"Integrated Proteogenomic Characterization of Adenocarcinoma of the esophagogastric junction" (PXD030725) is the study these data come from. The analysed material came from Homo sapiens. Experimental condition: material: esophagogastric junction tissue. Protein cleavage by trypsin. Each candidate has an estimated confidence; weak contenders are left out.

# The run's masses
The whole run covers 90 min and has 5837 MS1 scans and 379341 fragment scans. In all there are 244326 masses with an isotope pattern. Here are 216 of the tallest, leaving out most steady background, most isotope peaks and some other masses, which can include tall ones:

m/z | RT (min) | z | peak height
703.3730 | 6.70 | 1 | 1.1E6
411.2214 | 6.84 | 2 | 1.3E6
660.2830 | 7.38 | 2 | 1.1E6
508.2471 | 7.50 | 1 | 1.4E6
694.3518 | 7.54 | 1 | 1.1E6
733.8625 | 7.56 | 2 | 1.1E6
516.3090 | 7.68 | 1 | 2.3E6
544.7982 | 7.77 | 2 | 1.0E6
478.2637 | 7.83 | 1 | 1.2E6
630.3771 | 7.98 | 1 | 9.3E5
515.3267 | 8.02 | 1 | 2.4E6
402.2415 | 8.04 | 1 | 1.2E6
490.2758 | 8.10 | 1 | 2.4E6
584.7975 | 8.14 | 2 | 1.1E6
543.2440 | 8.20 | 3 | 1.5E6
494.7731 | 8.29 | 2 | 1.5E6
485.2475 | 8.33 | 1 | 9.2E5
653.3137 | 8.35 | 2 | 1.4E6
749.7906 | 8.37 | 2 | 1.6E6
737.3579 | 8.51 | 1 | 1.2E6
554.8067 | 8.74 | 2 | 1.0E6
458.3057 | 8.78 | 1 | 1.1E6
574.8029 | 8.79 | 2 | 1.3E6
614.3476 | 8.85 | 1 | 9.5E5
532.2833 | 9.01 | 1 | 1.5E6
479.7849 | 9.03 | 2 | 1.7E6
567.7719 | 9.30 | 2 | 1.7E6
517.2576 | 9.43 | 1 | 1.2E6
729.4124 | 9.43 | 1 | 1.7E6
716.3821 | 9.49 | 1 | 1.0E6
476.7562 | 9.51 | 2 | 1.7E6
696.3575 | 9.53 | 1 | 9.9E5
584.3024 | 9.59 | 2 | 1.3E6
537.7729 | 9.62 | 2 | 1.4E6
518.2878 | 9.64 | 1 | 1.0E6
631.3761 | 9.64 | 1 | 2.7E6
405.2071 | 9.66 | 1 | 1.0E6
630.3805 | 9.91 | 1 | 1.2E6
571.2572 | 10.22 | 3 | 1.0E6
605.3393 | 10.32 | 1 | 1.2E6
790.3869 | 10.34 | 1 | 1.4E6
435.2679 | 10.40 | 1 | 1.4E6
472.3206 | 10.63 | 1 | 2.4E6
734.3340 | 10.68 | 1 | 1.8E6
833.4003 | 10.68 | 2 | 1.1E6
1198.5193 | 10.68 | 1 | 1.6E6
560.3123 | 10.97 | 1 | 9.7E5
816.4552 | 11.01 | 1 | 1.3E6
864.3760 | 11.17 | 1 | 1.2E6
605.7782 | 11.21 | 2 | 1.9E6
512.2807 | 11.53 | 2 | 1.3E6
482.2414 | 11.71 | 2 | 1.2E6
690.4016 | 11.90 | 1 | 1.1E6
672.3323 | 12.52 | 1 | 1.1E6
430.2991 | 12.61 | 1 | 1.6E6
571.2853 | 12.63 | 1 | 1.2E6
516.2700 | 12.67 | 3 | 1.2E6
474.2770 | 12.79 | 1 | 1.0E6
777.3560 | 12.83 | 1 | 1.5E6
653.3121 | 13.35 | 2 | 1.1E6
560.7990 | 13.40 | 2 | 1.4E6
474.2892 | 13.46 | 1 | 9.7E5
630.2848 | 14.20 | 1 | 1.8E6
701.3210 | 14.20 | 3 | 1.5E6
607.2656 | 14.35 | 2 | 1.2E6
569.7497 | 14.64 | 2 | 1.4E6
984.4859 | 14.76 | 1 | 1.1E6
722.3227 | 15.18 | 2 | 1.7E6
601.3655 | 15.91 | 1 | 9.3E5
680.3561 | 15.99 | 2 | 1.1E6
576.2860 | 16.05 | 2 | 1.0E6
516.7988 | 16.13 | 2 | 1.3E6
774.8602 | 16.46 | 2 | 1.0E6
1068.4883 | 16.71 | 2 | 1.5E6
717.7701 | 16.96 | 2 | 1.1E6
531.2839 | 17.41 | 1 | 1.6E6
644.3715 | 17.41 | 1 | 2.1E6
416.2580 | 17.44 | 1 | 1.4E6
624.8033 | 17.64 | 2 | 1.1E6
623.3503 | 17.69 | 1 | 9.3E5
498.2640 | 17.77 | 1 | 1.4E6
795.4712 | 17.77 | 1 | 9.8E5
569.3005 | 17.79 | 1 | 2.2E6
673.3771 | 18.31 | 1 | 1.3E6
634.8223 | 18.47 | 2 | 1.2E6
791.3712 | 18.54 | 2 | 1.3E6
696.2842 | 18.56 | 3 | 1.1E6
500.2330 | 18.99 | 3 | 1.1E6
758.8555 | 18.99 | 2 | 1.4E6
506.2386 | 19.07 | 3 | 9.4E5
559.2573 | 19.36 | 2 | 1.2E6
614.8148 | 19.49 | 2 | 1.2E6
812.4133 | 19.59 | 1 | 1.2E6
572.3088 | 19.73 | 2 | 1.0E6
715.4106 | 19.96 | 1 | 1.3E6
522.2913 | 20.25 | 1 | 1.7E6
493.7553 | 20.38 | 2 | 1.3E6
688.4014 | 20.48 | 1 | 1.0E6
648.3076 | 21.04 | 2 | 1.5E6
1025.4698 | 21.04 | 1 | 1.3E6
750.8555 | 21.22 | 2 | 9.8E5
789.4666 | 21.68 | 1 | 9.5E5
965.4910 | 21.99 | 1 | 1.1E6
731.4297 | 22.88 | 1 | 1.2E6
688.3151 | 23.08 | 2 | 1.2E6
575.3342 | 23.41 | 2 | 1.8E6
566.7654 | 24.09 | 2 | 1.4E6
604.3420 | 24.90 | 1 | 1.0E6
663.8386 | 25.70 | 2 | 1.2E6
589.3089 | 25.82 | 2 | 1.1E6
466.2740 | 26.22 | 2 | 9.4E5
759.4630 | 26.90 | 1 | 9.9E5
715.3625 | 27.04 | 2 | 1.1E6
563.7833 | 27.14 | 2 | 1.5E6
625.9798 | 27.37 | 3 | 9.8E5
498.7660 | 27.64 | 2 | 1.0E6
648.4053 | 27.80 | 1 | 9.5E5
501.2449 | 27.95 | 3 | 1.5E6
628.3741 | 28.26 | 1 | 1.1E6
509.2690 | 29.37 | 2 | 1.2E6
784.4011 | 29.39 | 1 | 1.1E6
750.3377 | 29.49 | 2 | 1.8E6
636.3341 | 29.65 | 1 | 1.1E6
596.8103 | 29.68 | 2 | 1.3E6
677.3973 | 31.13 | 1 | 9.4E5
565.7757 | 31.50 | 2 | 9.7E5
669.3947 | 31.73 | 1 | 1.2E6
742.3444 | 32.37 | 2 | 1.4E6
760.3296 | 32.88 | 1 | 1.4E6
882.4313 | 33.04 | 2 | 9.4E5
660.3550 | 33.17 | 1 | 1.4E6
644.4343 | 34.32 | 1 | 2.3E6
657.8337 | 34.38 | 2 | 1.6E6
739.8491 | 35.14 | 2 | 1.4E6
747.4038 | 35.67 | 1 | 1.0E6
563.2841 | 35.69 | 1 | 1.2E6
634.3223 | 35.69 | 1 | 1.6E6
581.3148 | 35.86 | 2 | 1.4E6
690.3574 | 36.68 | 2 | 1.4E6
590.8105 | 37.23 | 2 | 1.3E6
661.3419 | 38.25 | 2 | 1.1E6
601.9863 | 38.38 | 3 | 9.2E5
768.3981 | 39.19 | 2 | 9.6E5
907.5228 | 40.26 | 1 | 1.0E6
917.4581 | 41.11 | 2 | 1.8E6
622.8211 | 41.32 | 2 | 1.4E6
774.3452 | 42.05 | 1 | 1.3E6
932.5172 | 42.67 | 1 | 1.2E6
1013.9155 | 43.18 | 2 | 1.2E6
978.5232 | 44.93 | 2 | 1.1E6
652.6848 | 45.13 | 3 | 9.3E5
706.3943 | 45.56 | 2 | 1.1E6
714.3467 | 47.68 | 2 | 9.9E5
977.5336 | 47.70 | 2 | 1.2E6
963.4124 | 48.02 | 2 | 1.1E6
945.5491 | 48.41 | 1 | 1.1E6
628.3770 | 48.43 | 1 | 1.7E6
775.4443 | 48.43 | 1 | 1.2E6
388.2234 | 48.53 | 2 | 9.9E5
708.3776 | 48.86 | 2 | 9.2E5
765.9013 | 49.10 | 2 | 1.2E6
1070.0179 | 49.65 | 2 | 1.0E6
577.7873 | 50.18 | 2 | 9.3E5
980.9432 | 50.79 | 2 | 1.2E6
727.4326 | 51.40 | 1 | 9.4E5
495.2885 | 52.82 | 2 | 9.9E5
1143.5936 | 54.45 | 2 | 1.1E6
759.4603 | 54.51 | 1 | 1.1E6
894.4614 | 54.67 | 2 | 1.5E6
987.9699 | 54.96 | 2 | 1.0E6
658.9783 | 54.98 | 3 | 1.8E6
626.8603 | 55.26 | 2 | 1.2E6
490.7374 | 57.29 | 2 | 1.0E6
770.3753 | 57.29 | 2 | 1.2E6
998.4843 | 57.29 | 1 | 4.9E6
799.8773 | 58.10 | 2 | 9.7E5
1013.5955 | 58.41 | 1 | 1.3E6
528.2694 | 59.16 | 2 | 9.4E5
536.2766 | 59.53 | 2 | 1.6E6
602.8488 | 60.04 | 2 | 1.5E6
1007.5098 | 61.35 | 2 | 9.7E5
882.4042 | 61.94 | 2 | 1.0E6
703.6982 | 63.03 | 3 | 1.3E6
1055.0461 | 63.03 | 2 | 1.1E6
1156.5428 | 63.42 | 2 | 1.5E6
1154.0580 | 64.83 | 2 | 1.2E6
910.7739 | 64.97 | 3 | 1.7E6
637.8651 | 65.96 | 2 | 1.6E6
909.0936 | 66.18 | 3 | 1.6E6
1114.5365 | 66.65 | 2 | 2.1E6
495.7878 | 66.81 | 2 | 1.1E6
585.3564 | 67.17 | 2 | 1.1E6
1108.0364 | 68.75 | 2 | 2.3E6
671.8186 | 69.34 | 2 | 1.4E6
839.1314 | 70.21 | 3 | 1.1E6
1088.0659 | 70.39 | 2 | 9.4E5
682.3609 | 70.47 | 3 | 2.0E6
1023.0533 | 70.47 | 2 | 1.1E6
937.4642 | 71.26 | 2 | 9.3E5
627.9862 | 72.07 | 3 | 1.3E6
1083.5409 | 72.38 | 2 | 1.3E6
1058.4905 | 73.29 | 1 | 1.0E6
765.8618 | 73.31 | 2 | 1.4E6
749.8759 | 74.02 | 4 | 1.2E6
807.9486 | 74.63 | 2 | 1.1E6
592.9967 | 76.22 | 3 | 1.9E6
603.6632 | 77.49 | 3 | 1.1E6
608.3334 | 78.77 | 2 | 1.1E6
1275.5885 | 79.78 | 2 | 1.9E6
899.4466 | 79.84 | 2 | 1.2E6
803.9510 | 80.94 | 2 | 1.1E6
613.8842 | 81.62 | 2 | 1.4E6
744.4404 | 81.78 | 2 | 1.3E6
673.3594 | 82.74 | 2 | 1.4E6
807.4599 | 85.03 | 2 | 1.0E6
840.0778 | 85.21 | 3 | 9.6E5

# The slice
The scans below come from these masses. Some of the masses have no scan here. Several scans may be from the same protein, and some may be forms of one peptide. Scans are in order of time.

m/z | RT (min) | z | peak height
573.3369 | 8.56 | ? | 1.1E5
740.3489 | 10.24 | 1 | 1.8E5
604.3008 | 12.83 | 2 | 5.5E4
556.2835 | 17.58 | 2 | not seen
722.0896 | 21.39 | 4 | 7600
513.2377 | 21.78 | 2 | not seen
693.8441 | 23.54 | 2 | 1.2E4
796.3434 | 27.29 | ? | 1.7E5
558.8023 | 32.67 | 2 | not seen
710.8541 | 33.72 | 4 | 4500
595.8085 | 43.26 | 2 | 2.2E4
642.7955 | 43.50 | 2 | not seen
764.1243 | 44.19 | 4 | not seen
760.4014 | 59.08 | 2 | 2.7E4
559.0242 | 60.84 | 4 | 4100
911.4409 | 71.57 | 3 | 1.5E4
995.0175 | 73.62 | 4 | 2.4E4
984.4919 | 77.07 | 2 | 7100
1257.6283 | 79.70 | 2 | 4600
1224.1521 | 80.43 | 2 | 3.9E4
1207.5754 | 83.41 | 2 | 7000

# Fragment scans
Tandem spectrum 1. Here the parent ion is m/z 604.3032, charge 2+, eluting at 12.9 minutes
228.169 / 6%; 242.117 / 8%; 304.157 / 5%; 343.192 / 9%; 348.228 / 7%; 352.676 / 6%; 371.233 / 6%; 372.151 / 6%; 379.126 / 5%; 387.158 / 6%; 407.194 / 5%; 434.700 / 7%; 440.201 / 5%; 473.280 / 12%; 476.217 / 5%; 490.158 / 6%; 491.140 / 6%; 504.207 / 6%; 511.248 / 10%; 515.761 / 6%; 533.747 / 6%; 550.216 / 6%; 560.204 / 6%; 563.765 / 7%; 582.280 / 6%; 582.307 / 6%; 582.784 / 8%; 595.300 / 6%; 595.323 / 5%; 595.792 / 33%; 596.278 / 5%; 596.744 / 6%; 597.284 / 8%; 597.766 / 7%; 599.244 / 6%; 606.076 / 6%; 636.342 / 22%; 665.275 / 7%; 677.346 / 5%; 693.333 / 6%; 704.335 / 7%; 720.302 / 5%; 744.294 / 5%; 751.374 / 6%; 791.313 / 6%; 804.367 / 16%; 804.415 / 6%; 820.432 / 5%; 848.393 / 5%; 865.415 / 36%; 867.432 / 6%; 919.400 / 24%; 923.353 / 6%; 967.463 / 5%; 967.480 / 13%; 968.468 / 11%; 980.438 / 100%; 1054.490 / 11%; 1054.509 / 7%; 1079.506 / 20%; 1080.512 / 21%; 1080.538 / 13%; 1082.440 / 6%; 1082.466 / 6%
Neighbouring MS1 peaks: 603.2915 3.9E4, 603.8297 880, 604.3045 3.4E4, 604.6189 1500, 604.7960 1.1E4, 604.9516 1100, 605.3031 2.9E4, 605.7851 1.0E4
Proposed sequence: KVDNDYNALR
Match probability: 99%
Alternative assignments: none in contention
Protein: Unconventional prefoldin RPB5 interactor 1 (URI1, O94763)
Fragment annotation: 473.280 y4, 636.342 y5, 751.374 y6, 865.415 y7, 980.438 y8, 1079.506 y9, 228.169 b2, 343.192 b3, 595.300 precursor-H2O(2+), 595.792 precursor-NH3(2+), 1080.512 y9 M+1

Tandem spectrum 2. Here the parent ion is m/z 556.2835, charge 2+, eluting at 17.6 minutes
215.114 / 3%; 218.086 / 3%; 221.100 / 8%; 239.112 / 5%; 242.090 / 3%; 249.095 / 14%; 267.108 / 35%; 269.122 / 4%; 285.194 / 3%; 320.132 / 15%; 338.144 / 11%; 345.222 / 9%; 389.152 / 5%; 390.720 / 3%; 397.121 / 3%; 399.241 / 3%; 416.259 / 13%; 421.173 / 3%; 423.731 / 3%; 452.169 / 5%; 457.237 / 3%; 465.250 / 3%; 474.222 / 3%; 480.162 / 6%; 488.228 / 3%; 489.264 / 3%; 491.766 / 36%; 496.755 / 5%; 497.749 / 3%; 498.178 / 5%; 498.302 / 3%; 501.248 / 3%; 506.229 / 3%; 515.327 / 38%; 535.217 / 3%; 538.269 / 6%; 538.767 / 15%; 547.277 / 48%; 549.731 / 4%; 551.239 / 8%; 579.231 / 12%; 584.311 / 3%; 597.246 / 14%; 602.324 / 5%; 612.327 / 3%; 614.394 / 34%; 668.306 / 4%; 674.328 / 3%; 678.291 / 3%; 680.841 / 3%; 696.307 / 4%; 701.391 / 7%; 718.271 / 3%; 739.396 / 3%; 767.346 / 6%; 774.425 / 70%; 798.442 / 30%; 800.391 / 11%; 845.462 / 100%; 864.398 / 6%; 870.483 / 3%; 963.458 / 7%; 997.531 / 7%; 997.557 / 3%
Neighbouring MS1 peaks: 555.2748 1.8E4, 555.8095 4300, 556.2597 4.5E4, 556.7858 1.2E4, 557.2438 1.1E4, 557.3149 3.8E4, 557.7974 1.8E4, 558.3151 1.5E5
Proposed sequence: EHAC(cam)VVAGLR
Match probability: 99%
Alternative assignments: none in contention
Protein: Prostamide/prostaglandin F synthase (PRXL2B, Q8TBF2)
Fragment annotation: 345.222 y3, 416.259 y4, 515.327 y5, 614.394 y6, 774.425 y7, 845.462 y8, 491.766 y9(2+), 267.108 b2, 338.144 b3, 498.178 b4, 597.246 b5, 696.307 b6, 767.346 b7, 498.302 y5-NH3, 249.095 b2-H2O, 320.132 b3-H2O, 480.162 b4-H2O, 579.231 b5-H2O, 239.112 a2, 547.277 precursor-H2O(2+)

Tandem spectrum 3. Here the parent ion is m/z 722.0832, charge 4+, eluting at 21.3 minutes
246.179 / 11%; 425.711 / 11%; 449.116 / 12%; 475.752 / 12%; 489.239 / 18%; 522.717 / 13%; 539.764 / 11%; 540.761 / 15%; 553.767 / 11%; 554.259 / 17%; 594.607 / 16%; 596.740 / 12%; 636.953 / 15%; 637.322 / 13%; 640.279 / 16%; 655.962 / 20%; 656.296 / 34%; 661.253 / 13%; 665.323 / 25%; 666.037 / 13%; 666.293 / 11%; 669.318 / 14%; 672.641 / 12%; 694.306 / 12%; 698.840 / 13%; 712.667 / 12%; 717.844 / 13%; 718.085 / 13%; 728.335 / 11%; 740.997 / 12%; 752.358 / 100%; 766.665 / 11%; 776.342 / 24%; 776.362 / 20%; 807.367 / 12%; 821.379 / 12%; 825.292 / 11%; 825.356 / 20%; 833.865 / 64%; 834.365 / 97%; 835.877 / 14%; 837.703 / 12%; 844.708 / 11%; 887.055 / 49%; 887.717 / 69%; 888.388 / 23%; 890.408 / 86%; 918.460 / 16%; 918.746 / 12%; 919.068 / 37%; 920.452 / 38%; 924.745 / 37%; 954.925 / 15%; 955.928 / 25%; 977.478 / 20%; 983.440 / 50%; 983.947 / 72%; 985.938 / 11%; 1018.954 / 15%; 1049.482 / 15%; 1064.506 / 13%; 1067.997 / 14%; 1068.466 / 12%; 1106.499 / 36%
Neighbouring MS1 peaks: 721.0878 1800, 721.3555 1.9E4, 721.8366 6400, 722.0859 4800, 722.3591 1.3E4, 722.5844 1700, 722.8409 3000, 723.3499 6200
Proposed sequence: ILEDHGSPAGEIDDEDKDKDETETVK
Match probability: 99%
Alternative assignments: none in contention
Protein: Pericentriolar material 1 protein (PCM1, Q15154)
Fragment annotation: 246.179 y2, 821.379 y7, 1064.506 y9, 776.362 y13(2+), 833.865 y14(2+), 890.408 y15(2+), 954.925 y16(2+), 636.953 y16(3+), 983.440 y17(2+), 655.962 y17(3+), 1018.954 y18(2+), 740.997 y20(3+), 887.055 y24(3+), 924.745 y25(3+), 665.323 b6, 752.358 b7, 920.452 b9, 977.478 b10, 489.239 b10(2+), 1106.499 b11, 553.767 b11(2+), 825.356 y14-NH3(2+), 656.296 y17(3+) M+1, 834.365 y14(2+) M+1, 983.947 y17(2+) M+1

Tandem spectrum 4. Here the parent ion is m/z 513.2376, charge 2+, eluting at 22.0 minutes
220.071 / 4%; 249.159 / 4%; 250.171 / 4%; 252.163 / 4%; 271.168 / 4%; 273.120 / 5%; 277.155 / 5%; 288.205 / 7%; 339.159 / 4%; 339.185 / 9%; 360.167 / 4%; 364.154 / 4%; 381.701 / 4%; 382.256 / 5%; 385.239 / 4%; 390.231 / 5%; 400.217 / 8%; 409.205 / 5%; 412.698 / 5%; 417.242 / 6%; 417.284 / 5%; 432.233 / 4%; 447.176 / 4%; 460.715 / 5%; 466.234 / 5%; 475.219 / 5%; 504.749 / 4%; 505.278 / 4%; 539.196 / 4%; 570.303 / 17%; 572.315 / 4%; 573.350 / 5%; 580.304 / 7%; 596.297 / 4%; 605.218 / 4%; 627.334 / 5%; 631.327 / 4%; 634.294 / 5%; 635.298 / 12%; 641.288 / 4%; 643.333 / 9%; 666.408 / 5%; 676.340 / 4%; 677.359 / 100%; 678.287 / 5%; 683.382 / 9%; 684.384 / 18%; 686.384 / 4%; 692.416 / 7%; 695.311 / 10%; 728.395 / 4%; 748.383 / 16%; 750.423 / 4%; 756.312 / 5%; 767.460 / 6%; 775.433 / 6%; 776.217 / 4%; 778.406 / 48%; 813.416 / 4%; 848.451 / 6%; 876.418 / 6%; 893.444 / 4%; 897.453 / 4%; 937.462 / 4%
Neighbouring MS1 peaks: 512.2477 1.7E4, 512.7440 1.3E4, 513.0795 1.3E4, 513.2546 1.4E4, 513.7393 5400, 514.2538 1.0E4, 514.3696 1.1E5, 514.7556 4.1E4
Proposed sequence: SC(cam)TPYELR
Match probability: 99%
Alternative assignments: none in contention
Protein: DNA damage-binding protein 2 (DDB2, Q92466)
Fragment annotation: 288.205 y2, 417.242 y3, 580.304 y4, 677.359 y5, 339.185 y5(2+), 778.406 y6, 400.217 y3-NH3, 460.715 y7-H2O(2+), 220.071 a2

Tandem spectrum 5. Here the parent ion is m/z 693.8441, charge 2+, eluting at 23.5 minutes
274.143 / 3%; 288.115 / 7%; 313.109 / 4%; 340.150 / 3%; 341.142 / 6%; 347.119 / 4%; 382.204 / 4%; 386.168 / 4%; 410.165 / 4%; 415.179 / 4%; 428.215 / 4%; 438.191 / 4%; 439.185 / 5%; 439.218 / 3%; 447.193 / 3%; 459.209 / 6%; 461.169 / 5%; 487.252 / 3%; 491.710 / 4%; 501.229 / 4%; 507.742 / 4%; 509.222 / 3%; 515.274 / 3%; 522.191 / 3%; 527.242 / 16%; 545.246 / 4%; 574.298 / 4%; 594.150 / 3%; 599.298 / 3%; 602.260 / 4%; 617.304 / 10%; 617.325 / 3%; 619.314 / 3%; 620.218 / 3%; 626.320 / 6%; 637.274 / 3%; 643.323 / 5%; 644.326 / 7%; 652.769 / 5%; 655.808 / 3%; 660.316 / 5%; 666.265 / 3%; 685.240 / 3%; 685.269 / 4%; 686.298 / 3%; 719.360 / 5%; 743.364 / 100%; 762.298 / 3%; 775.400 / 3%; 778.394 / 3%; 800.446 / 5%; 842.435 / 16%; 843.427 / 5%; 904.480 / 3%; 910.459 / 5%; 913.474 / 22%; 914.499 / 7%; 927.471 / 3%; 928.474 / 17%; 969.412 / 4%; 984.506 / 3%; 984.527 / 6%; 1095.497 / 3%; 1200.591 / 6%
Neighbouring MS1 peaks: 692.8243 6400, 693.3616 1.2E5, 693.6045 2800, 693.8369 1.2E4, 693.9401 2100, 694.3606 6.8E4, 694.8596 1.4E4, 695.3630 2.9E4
Proposed sequence: SVSEAAVPGEEVGR
Match probability: 90%
Alternative assignments: none in contention
Protein: Cadherin-11 (CDH11, P55287)
Fragment annotation: 743.364 y7, 842.435 y8, 913.474 y9, 984.506 y10, 1200.591 y12, 274.143 b3, 545.246 b6, 644.326 b7, 527.242 b6-H2O, 626.320 b7-H2O, 415.179 internal GEEV

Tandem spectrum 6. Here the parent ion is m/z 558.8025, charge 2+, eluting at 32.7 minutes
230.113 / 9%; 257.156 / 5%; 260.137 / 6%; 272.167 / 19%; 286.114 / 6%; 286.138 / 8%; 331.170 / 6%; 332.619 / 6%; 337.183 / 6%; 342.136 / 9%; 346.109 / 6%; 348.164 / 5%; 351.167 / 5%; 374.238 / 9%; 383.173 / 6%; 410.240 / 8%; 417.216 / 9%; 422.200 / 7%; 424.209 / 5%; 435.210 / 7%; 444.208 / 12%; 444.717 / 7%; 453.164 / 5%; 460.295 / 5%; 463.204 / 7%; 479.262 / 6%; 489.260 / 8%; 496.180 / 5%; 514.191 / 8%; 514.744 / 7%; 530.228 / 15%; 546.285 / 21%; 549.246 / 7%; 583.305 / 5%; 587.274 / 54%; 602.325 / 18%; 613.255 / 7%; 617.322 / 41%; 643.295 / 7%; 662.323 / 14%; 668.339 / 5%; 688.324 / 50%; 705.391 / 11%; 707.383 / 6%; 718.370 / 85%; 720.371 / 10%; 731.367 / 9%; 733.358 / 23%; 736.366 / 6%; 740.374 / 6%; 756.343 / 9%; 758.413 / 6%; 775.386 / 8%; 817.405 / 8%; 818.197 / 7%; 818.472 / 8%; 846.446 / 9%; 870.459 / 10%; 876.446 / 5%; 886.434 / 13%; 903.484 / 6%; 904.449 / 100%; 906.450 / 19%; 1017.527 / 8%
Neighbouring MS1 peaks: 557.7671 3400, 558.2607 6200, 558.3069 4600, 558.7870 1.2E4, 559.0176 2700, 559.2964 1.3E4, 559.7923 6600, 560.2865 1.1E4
Proposed sequence: VIWTAGDVQK
Match probability: 99%
Alternative assignments: none in contention
Protein: Geranylgeranyl transferase type-2 subunit alpha (RABGGTA, Q92696)
Fragment annotation: 374.238 y3, 489.260 y4, 546.285 y5, 617.322 y6, 718.370 y7, 904.449 y8, 1017.527 y9, 886.434 y8-H2O, 230.113 internal TAG

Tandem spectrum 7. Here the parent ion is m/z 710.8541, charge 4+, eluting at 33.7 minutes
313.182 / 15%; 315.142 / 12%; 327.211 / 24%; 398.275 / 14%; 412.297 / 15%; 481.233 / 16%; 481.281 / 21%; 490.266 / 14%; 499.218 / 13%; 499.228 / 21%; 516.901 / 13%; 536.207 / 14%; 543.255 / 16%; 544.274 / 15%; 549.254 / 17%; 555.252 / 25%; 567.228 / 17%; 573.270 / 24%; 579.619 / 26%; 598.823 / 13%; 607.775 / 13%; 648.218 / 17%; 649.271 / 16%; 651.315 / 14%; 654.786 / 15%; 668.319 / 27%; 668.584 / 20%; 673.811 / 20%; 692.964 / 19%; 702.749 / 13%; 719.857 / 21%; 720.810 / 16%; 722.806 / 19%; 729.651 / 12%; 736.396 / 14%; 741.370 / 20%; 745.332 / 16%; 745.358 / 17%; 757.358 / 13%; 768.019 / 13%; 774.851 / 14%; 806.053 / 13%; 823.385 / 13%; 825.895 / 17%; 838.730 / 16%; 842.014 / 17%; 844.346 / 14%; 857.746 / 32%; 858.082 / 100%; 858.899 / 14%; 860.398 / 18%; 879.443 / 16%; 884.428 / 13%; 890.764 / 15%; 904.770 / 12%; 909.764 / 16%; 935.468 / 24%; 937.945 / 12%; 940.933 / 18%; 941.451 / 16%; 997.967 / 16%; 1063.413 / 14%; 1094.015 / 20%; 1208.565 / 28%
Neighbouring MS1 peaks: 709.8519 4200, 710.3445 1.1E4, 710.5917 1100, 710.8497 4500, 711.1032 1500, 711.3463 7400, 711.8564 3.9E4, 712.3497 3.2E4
Proposed sequence: IGVGVIDGHIYAVGGSHGC(cam)IHHNSVER
Match probability: 99%
Alternative assignments: none in contention
Protein: Kelch-like ECH-associated protein 1 (KEAP1, Q14145)
Fragment annotation: 490.266 y4, 741.370 y6, 1208.565 y10, 745.332 y13(2+), 823.385 y15(2+), 549.254 y15(3+), 858.899 y16(2+), 1094.015 y20(2+), 768.019 y21(3+), 838.730 y23(3+), 857.746 y24(3+), 890.764 y25(3+), 909.764 y26(3+), 481.281 b10(2+), 860.398 y7-H2O

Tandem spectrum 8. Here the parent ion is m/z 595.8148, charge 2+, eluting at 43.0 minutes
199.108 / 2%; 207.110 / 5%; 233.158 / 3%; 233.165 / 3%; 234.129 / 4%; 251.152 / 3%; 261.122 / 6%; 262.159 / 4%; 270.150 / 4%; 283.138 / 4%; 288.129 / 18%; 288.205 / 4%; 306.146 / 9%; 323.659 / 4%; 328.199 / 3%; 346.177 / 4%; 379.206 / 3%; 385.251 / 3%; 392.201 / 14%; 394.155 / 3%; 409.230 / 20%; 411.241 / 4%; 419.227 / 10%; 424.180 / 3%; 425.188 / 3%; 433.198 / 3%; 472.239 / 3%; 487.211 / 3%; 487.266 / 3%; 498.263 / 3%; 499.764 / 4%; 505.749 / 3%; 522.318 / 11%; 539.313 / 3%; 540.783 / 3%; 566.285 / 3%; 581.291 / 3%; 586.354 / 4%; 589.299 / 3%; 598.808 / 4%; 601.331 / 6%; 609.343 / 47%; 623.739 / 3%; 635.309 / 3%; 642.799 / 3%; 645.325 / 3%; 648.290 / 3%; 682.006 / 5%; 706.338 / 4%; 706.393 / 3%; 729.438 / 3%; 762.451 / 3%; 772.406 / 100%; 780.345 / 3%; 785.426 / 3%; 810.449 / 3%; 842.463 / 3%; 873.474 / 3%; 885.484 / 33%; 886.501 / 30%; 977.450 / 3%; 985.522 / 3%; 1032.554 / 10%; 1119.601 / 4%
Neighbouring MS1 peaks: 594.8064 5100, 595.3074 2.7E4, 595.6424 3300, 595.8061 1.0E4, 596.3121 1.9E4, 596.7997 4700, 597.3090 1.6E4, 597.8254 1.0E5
Proposed sequence: ASFLYSLPHR
Match probability: 99%
Alternative assignments: none in contention
Protein: DNA damage-binding protein 2 (DDB2, Q92466)
Fragment annotation: 409.230 y3, 522.318 y4, 609.343 y5, 772.406 y6, 885.484 y7, 1032.554 y8, 1119.601 y9, 306.146 b3, 419.227 b4, 392.201 y3-NH3, 288.129 b3-H2O, 499.764 b9-H2O(2+)

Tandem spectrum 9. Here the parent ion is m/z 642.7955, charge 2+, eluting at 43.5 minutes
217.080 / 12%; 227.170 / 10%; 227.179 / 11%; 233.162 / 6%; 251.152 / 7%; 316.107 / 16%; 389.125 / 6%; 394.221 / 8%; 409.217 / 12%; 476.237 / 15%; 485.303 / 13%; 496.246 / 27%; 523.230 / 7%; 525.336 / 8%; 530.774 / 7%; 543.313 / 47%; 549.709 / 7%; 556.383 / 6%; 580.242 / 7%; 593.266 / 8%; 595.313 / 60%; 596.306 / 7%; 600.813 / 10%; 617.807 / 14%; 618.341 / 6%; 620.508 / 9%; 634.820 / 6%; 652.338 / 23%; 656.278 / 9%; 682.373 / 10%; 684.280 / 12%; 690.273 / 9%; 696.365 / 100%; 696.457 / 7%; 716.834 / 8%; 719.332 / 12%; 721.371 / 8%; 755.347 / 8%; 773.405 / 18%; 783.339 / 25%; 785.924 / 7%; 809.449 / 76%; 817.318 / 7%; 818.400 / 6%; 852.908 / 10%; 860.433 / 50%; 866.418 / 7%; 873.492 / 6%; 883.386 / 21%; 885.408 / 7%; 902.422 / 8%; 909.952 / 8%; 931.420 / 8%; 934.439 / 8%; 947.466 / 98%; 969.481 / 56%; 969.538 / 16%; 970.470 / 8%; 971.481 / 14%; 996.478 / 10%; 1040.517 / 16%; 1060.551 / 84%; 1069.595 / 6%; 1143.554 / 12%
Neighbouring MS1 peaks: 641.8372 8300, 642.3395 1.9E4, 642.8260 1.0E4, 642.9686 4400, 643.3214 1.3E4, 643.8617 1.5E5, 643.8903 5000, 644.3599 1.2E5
Proposed sequence: DEAC(cam)LTVSFSR
Match probability: 99%
Alternative assignments: none in contention
Protein: Geranylgeranyl transferase type-2 subunit alpha (RABGGTA, Q92696)
Fragment annotation: 409.217 y3, 496.246 y4, 595.313 y5, 696.365 y6, 809.449 y7, 969.481 y8, 1040.517 y9, 690.273 b6, 476.237 y8-H2O(2+), 217.080 a2

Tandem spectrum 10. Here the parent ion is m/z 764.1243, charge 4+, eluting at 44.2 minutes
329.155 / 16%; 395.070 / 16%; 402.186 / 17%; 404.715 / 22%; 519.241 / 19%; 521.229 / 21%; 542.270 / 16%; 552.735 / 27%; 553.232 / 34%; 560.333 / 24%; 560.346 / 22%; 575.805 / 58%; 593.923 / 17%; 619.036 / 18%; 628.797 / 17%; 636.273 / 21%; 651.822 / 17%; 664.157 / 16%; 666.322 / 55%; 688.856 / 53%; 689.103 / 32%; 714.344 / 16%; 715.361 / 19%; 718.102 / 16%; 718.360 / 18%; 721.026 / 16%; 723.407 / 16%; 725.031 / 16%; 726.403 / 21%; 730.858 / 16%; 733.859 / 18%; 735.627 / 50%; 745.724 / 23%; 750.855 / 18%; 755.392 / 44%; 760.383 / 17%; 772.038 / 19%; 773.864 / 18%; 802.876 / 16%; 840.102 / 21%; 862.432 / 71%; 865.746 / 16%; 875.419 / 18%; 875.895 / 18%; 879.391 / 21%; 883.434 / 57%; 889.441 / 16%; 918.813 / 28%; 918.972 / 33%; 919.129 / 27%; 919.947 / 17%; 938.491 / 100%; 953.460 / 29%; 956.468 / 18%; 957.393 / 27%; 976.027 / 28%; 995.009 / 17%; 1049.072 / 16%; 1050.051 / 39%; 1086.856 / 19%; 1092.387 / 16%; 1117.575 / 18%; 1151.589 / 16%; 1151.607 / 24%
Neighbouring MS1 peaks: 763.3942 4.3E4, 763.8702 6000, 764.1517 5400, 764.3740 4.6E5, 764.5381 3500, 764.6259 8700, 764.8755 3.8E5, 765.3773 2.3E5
Proposed sequence: DADPHFHHFLLSQTEKPAVC(cam)YQAITK
Match probability: 90%
Alternative assignments: none in contention
Protein: Cytokine-like nuclear factor N-PAC (GLYR1, Q49A26)
Fragment annotation: 560.346 y5, 723.407 y6, 883.434 y7, 575.805 y10(2+), 862.432 y15(2+), 918.972 y16(2+), 1049.072 y18(2+), 1117.575 y19(2+), 840.102 y21(3+), 688.856 y23(4+), 956.468 y24(3+), 957.393 b8, 552.735 b9(2+), 879.391 b15-H2O(2+), 553.232 b9(2+) M+1, 689.103 y23(4+) M+1

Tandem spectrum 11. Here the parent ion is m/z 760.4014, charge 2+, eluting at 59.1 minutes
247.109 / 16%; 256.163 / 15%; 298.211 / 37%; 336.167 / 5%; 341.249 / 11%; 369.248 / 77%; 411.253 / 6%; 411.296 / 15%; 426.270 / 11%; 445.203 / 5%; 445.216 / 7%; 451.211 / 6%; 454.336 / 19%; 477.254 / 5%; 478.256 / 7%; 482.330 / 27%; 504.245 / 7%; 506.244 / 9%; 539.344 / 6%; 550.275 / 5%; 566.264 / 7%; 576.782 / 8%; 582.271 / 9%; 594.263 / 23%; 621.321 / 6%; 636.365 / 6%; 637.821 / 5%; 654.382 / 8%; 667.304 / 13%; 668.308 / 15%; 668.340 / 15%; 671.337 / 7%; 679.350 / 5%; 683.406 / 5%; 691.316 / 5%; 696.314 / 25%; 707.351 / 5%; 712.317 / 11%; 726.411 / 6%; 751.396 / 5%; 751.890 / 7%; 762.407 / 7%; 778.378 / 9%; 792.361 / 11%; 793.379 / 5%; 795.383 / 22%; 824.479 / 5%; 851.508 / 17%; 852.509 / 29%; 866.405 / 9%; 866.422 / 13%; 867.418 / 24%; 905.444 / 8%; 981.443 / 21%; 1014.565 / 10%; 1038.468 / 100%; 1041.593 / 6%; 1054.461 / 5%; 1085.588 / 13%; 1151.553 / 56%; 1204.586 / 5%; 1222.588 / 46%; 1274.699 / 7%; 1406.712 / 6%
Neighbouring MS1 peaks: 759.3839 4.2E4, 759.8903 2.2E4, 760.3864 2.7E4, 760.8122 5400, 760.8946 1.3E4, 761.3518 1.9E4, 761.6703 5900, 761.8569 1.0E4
Proposed sequence: LAIALGDAVNHPTPM
Match probability: 99%
Alternative assignments: none in contention
Protein: Cytokine-like nuclear factor N-PAC (GLYR1, Q49A26)
Fragment annotation: 247.109 y2, 445.216 y4, 582.271 y5, 696.314 y6, 795.383 y7, 866.422 y8, 981.443 y9, 1038.468 y10, 1151.553 y11, 1222.588 y12, 668.340 y13(2+), 1406.712 y14, 298.211 b3, 369.248 b4, 482.330 b5, 654.382 b7, 1204.586 y12-H2O, 454.336 a5, 751.396 precursor-H2O(2+), 751.890 precursor-NH3(2+), 336.167 internal HPT

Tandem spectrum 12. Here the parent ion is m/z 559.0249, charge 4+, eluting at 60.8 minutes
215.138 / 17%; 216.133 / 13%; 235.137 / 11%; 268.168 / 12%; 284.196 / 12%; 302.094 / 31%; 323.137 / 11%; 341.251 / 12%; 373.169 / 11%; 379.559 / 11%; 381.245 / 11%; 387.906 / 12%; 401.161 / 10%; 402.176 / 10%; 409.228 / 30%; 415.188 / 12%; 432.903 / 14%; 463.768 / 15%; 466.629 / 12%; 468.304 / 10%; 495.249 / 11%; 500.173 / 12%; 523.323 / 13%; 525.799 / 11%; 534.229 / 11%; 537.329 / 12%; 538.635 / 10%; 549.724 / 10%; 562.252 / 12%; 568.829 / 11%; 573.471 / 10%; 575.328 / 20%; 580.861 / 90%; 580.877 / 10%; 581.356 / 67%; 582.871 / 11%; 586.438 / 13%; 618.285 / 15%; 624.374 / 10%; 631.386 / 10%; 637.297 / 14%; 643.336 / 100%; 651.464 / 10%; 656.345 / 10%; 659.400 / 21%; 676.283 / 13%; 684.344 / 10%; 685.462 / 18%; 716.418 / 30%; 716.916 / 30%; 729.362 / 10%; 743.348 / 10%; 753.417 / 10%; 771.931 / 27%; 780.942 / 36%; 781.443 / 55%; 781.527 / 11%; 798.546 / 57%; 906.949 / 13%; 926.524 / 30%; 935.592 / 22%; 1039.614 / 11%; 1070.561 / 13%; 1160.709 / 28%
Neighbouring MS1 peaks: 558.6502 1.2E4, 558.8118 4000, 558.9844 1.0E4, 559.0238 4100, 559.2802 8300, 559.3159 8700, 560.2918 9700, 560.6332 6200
Proposed sequence: VYSASQWDC(cam)PLGLIPHPHR
Match probability: 90%
Alternative assignments: none in contention
Protein: DNA damage-binding protein 2 (DDB2, Q92466)
Fragment annotation: 409.228 y3, 643.336 y5, 926.524 y8, 463.768 y8(2+), 1039.614 y9, 568.829 y10(2+), 379.559 y10(3+), 432.903 y11(3+), 906.949 y15(2+), 618.285 b6-H2O, 284.196 internal LGL, 381.245 internal PLGL, 402.176 internal SQW

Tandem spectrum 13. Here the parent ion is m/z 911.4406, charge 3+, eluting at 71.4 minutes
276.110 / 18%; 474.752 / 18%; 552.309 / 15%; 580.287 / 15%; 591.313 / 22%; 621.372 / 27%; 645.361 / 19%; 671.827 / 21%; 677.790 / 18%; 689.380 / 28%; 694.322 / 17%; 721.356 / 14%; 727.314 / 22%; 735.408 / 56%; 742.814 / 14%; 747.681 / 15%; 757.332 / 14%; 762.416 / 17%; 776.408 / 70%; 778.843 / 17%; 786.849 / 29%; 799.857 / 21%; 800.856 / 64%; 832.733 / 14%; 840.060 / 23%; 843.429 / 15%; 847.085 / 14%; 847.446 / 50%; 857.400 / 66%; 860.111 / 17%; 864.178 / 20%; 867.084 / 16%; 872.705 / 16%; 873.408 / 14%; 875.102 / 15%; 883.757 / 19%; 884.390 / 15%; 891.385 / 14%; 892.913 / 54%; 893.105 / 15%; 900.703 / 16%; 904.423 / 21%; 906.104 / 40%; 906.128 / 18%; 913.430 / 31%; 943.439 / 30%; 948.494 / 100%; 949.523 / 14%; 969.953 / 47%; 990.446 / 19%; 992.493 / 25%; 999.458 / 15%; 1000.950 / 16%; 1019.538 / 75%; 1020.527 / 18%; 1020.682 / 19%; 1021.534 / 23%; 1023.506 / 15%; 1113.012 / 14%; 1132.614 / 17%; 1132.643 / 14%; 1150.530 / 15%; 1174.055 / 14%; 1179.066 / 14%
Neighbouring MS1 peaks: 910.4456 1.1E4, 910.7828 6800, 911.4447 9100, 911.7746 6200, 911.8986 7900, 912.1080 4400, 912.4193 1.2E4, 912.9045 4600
Proposed sequence: VTHVALNPC(cam)C(cam)DWFLATASVDQTVK
Match probability: 90%
Alternative assignments: none in contention
Protein: DNA damage-binding protein 2 (DDB2, Q92466)
Fragment annotation: 689.380 y6, 776.408 y7, 847.446 y8, 948.494 y9, 474.752 y9(2+), 1019.538 y10, 1132.614 y11, 999.458 y17(2+), 1113.012 y19(2+), 621.372 b6, 735.408 b7, 992.493 b9, 727.314 b12(2+), 800.856 b13(2+), 857.400 b14(2+), 892.913 b15(2+), 943.439 b16(2+), 990.446 y17-H2O(2+), 884.390 b15-NH3(2+), 969.953 b17-H2O(2+)

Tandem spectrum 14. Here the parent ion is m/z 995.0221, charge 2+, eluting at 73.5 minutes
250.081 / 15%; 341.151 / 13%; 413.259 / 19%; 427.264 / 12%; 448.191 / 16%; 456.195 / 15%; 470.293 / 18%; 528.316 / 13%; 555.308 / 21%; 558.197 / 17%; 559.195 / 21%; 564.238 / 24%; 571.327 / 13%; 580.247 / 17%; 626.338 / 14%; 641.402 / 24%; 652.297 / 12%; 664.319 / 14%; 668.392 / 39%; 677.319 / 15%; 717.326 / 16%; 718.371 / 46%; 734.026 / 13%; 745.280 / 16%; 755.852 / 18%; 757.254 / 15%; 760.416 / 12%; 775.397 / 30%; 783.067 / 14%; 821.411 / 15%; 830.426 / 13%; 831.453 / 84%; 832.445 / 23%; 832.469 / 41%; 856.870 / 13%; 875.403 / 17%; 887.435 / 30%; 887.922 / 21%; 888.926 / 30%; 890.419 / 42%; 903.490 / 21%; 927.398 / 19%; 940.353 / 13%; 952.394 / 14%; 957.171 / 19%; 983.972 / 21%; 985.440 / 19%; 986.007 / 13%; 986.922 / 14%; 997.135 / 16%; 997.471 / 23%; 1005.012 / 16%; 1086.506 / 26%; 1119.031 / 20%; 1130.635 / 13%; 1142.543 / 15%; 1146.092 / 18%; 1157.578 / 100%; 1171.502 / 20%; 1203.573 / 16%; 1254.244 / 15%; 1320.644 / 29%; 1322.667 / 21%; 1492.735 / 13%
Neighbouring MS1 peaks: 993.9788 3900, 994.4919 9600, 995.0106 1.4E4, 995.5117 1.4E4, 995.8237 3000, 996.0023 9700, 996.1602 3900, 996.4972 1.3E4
Proposed sequence: MVVTGDNVGNVILLNMDGK
Match probability: 65%
Alternative assignments: AIAELGIYPAVDPLDSTSR at M+1 (prob. 5%)
Protein: DNA damage-binding protein 2 (DDB2, Q92466), if the peptide is right
Fragment annotation (first sequence): 564.238 y5, 677.319 y6, 903.490 y8, 830.426 y16(2+), 717.326 b7, 1086.506 b11, 821.411 y16-H2O(2+), 986.007 precursor-H2O(2+)

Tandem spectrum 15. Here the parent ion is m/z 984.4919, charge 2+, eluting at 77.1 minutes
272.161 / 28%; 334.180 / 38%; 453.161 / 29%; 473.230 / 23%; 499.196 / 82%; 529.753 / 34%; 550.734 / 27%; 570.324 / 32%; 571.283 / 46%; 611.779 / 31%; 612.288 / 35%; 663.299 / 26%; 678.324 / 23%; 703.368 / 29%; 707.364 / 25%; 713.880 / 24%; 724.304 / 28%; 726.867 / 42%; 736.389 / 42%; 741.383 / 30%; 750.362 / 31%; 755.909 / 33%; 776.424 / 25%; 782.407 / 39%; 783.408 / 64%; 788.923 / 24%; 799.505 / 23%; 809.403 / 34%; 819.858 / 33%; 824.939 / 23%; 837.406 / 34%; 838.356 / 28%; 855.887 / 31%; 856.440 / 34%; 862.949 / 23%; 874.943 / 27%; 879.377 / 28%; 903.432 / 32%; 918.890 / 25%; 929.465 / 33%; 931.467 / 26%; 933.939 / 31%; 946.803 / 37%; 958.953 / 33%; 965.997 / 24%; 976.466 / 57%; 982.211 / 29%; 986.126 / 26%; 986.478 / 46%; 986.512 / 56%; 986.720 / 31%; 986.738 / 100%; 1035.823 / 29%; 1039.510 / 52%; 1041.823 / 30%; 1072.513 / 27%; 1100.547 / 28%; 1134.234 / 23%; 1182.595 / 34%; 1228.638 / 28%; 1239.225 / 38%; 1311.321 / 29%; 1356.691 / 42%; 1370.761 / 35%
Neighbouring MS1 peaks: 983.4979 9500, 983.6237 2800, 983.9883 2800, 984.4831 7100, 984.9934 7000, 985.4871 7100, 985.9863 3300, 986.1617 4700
Proposed sequence: C(pyrocam)QNILQGNFKPDFYLK
Match probability: 35%
Alternative assignments: none in contention
Protein: Cytokine-like nuclear factor N-PAC (GLYR1, Q49A26), if the peptide is right
Fragment annotation: 570.324 y4, 782.407 y6, 1228.638 y10, 1356.691 y11, 499.196 b4, 612.288 b5

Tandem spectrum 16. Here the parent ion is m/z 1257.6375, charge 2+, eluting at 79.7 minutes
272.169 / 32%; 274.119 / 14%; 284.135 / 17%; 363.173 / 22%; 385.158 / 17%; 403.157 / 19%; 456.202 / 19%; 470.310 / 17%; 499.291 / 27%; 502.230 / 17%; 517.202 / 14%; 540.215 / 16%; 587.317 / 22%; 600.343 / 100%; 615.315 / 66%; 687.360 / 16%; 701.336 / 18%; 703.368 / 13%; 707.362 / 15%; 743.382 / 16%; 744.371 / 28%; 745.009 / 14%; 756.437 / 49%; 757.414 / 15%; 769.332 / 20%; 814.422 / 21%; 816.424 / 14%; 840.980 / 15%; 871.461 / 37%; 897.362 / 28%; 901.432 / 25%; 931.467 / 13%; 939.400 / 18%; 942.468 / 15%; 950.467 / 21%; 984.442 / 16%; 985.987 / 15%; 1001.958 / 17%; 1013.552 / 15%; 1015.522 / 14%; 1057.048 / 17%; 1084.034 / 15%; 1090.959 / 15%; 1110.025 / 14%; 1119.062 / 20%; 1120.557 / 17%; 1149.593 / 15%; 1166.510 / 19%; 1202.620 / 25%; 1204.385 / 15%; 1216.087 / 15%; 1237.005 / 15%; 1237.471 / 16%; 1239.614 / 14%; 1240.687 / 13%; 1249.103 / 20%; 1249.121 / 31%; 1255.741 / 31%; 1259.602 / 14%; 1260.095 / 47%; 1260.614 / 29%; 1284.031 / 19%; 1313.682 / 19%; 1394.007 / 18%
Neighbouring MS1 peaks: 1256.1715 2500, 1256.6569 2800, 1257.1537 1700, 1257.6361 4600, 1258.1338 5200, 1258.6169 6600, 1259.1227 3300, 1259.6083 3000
Proposed sequence: C(cam)LEVLQASDNAIESLDGVTNLPR
Match probability: 99%
Alternative assignments: none in contention
Protein: Geranylgeranyl transferase type-2 subunit alpha (RABGGTA, Q92696)
Fragment annotation: 272.169 y2, 499.291 y4, 600.343 y5, 756.437 y7, 871.461 y8, 1313.682 y12, 950.467 y18(2+), 274.119 b2, 403.157 b3, 502.230 b4, 615.315 b5, 743.382 b6, 814.422 b7, 901.432 b8, 385.158 b3-H2O, 587.317 a5, 1249.121 precursor-NH3(2+)

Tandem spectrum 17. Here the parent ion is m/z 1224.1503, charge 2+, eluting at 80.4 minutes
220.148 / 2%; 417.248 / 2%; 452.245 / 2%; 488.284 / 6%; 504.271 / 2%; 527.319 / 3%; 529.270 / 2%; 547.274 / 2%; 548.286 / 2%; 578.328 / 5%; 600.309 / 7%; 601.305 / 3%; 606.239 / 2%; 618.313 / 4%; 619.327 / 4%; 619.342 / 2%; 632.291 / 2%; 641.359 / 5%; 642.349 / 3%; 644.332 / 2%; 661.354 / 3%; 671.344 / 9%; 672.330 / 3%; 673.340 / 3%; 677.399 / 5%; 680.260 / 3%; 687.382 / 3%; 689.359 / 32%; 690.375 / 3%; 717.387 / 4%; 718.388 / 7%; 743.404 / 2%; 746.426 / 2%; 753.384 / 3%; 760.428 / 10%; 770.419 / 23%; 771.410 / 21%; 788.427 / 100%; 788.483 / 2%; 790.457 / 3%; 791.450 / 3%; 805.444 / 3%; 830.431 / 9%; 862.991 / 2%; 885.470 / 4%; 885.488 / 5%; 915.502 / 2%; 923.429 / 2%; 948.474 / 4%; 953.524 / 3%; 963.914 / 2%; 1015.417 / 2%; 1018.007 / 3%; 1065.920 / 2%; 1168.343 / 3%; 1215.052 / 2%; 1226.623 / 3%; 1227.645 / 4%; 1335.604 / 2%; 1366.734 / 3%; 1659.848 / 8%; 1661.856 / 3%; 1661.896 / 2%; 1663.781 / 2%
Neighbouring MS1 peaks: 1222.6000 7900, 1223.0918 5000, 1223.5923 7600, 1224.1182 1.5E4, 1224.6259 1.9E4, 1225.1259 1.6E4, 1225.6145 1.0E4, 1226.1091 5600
Proposed sequence: FVATQAAVPPAEELAFTDSLITR
Match probability: 60%
Alternative assignments: none in contention
Protein: Geranylgeranyl transferase type-2 subunit alpha (RABGGTA, Q92696), if the peptide is right
Fragment annotation: 805.444 y7, 1659.848 y15, 830.431 y15(2+), 915.502 y17(2+), 618.313 b6, 689.359 b7, 788.427 b8, 885.488 b9, 529.270 b5-H2O, 600.309 b6-H2O, 601.305 b6-NH3, 671.344 b7-H2O, 672.330 b7-NH3, 770.419 b8-H2O, 771.410 b8-NH3, 760.428 a8

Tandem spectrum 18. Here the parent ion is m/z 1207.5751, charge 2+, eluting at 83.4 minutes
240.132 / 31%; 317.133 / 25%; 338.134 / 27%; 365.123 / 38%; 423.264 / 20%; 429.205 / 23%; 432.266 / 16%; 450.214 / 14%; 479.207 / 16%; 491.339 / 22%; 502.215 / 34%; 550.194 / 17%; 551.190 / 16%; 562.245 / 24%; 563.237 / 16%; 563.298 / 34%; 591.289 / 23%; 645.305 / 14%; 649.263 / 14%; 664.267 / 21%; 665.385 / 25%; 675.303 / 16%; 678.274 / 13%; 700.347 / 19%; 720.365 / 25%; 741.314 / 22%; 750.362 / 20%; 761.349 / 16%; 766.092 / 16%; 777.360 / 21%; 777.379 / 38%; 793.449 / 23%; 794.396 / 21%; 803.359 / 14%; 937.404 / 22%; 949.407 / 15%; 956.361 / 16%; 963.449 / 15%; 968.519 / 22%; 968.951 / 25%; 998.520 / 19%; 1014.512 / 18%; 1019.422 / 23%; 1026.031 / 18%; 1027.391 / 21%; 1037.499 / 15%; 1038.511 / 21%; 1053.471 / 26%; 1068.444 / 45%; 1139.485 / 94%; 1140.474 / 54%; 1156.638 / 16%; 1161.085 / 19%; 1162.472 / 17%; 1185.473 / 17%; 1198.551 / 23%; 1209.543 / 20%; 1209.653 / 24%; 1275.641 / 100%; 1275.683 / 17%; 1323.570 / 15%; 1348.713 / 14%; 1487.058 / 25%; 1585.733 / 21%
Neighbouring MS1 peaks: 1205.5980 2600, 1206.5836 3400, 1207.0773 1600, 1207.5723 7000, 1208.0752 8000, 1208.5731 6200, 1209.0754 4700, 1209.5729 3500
Proposed sequence: C(cam)GFLLWC(cam)MAPSPSNGAELLYK
Match probability: 99%
Alternative assignments: none in contention
Protein: Receptor expression-enhancing protein 5 (REEP5, Q00765)
Fragment annotation: 423.264 y3, 665.385 y5, 793.449 y7, 1275.641 y12, 968.951 y17(2+), 365.123 b3, 591.289 b5, 777.379 b6, 937.404 b7, 1068.444 b8, 1139.485 b9, 1323.570 b11, 563.298 a5, 1198.551 precursor-H2O(2+)

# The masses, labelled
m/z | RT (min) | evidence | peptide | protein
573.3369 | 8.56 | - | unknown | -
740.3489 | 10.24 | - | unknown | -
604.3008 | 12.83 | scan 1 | KVDNDYNALR | URI1
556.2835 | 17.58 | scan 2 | EHAC(cam)VVAGLR | PRXL2B
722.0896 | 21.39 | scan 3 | ILEDHGSPAGEIDDEDKDKDETETVK | PCM1
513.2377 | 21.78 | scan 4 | SC(cam)TPYELR | DDB2
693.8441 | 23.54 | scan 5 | SVSEAAVPGEEVGR | CDH11
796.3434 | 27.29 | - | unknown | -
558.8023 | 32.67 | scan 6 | VIWTAGDVQK | RABGGTA
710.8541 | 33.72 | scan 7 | IGVGVIDGHIYAVGGSHGC(cam)IHHNSVER | KEAP1
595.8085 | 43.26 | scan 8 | ASFLYSLPHR | DDB2
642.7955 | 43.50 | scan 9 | DEAC(cam)LTVSFSR | RABGGTA
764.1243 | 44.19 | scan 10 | DADPHFHHFLLSQTEKPAVC(cam)YQAITK | GLYR1
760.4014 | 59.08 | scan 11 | LAIALGDAVNHPTPM | GLYR1
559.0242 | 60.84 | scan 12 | VYSASQWDC(cam)PLGLIPHPHR | DDB2
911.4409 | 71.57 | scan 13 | VTHVALNPC(cam)C(cam)DWFLATASVDQTVK | DDB2
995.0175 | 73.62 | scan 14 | MVVTGDNVGNVILLNMDGK (uncertain) | DDB2, if the peptide is right
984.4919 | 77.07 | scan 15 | C(pyrocam)QNILQGNFKPDFYLK (only a guess) | GLYR1, if the peptide is right
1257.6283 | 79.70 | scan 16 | C(cam)LEVLQASDNAIESLDGVTNLPR | RABGGTA
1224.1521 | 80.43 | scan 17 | FVATQAAVPPAEELAFTDSLITR (uncertain) | RABGGTA, if the peptide is right
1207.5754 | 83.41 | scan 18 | C(cam)GFLLWC(cam)MAPSPSNGAELLYK | REEP5

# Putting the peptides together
- Scans 4, 8, 12 and 13: 4 peptides of DNA damage-binding protein 2 (DDB2, Q92466). These scans cover residues 245-268, 279-288, 314-332 and 363-370 of its 427 residues. Scan 14 may belong here too.
- Scans 6, 9 and 16: 3 peptides of Geranylgeranyl transferase type-2 subunit alpha (RABGGTA, Q92696). These scans cover residues 253-263, 320-329 and 487-509 of its 567 residues. Scan 17 may belong here too.
- Scans 10 and 11: 2 peptides of Cytokine-like nuclear factor N-PAC (GLYR1, Q49A26). These scans cover residues 212-237 and 509-523 of its 553 residues. Scan 15 may belong here too.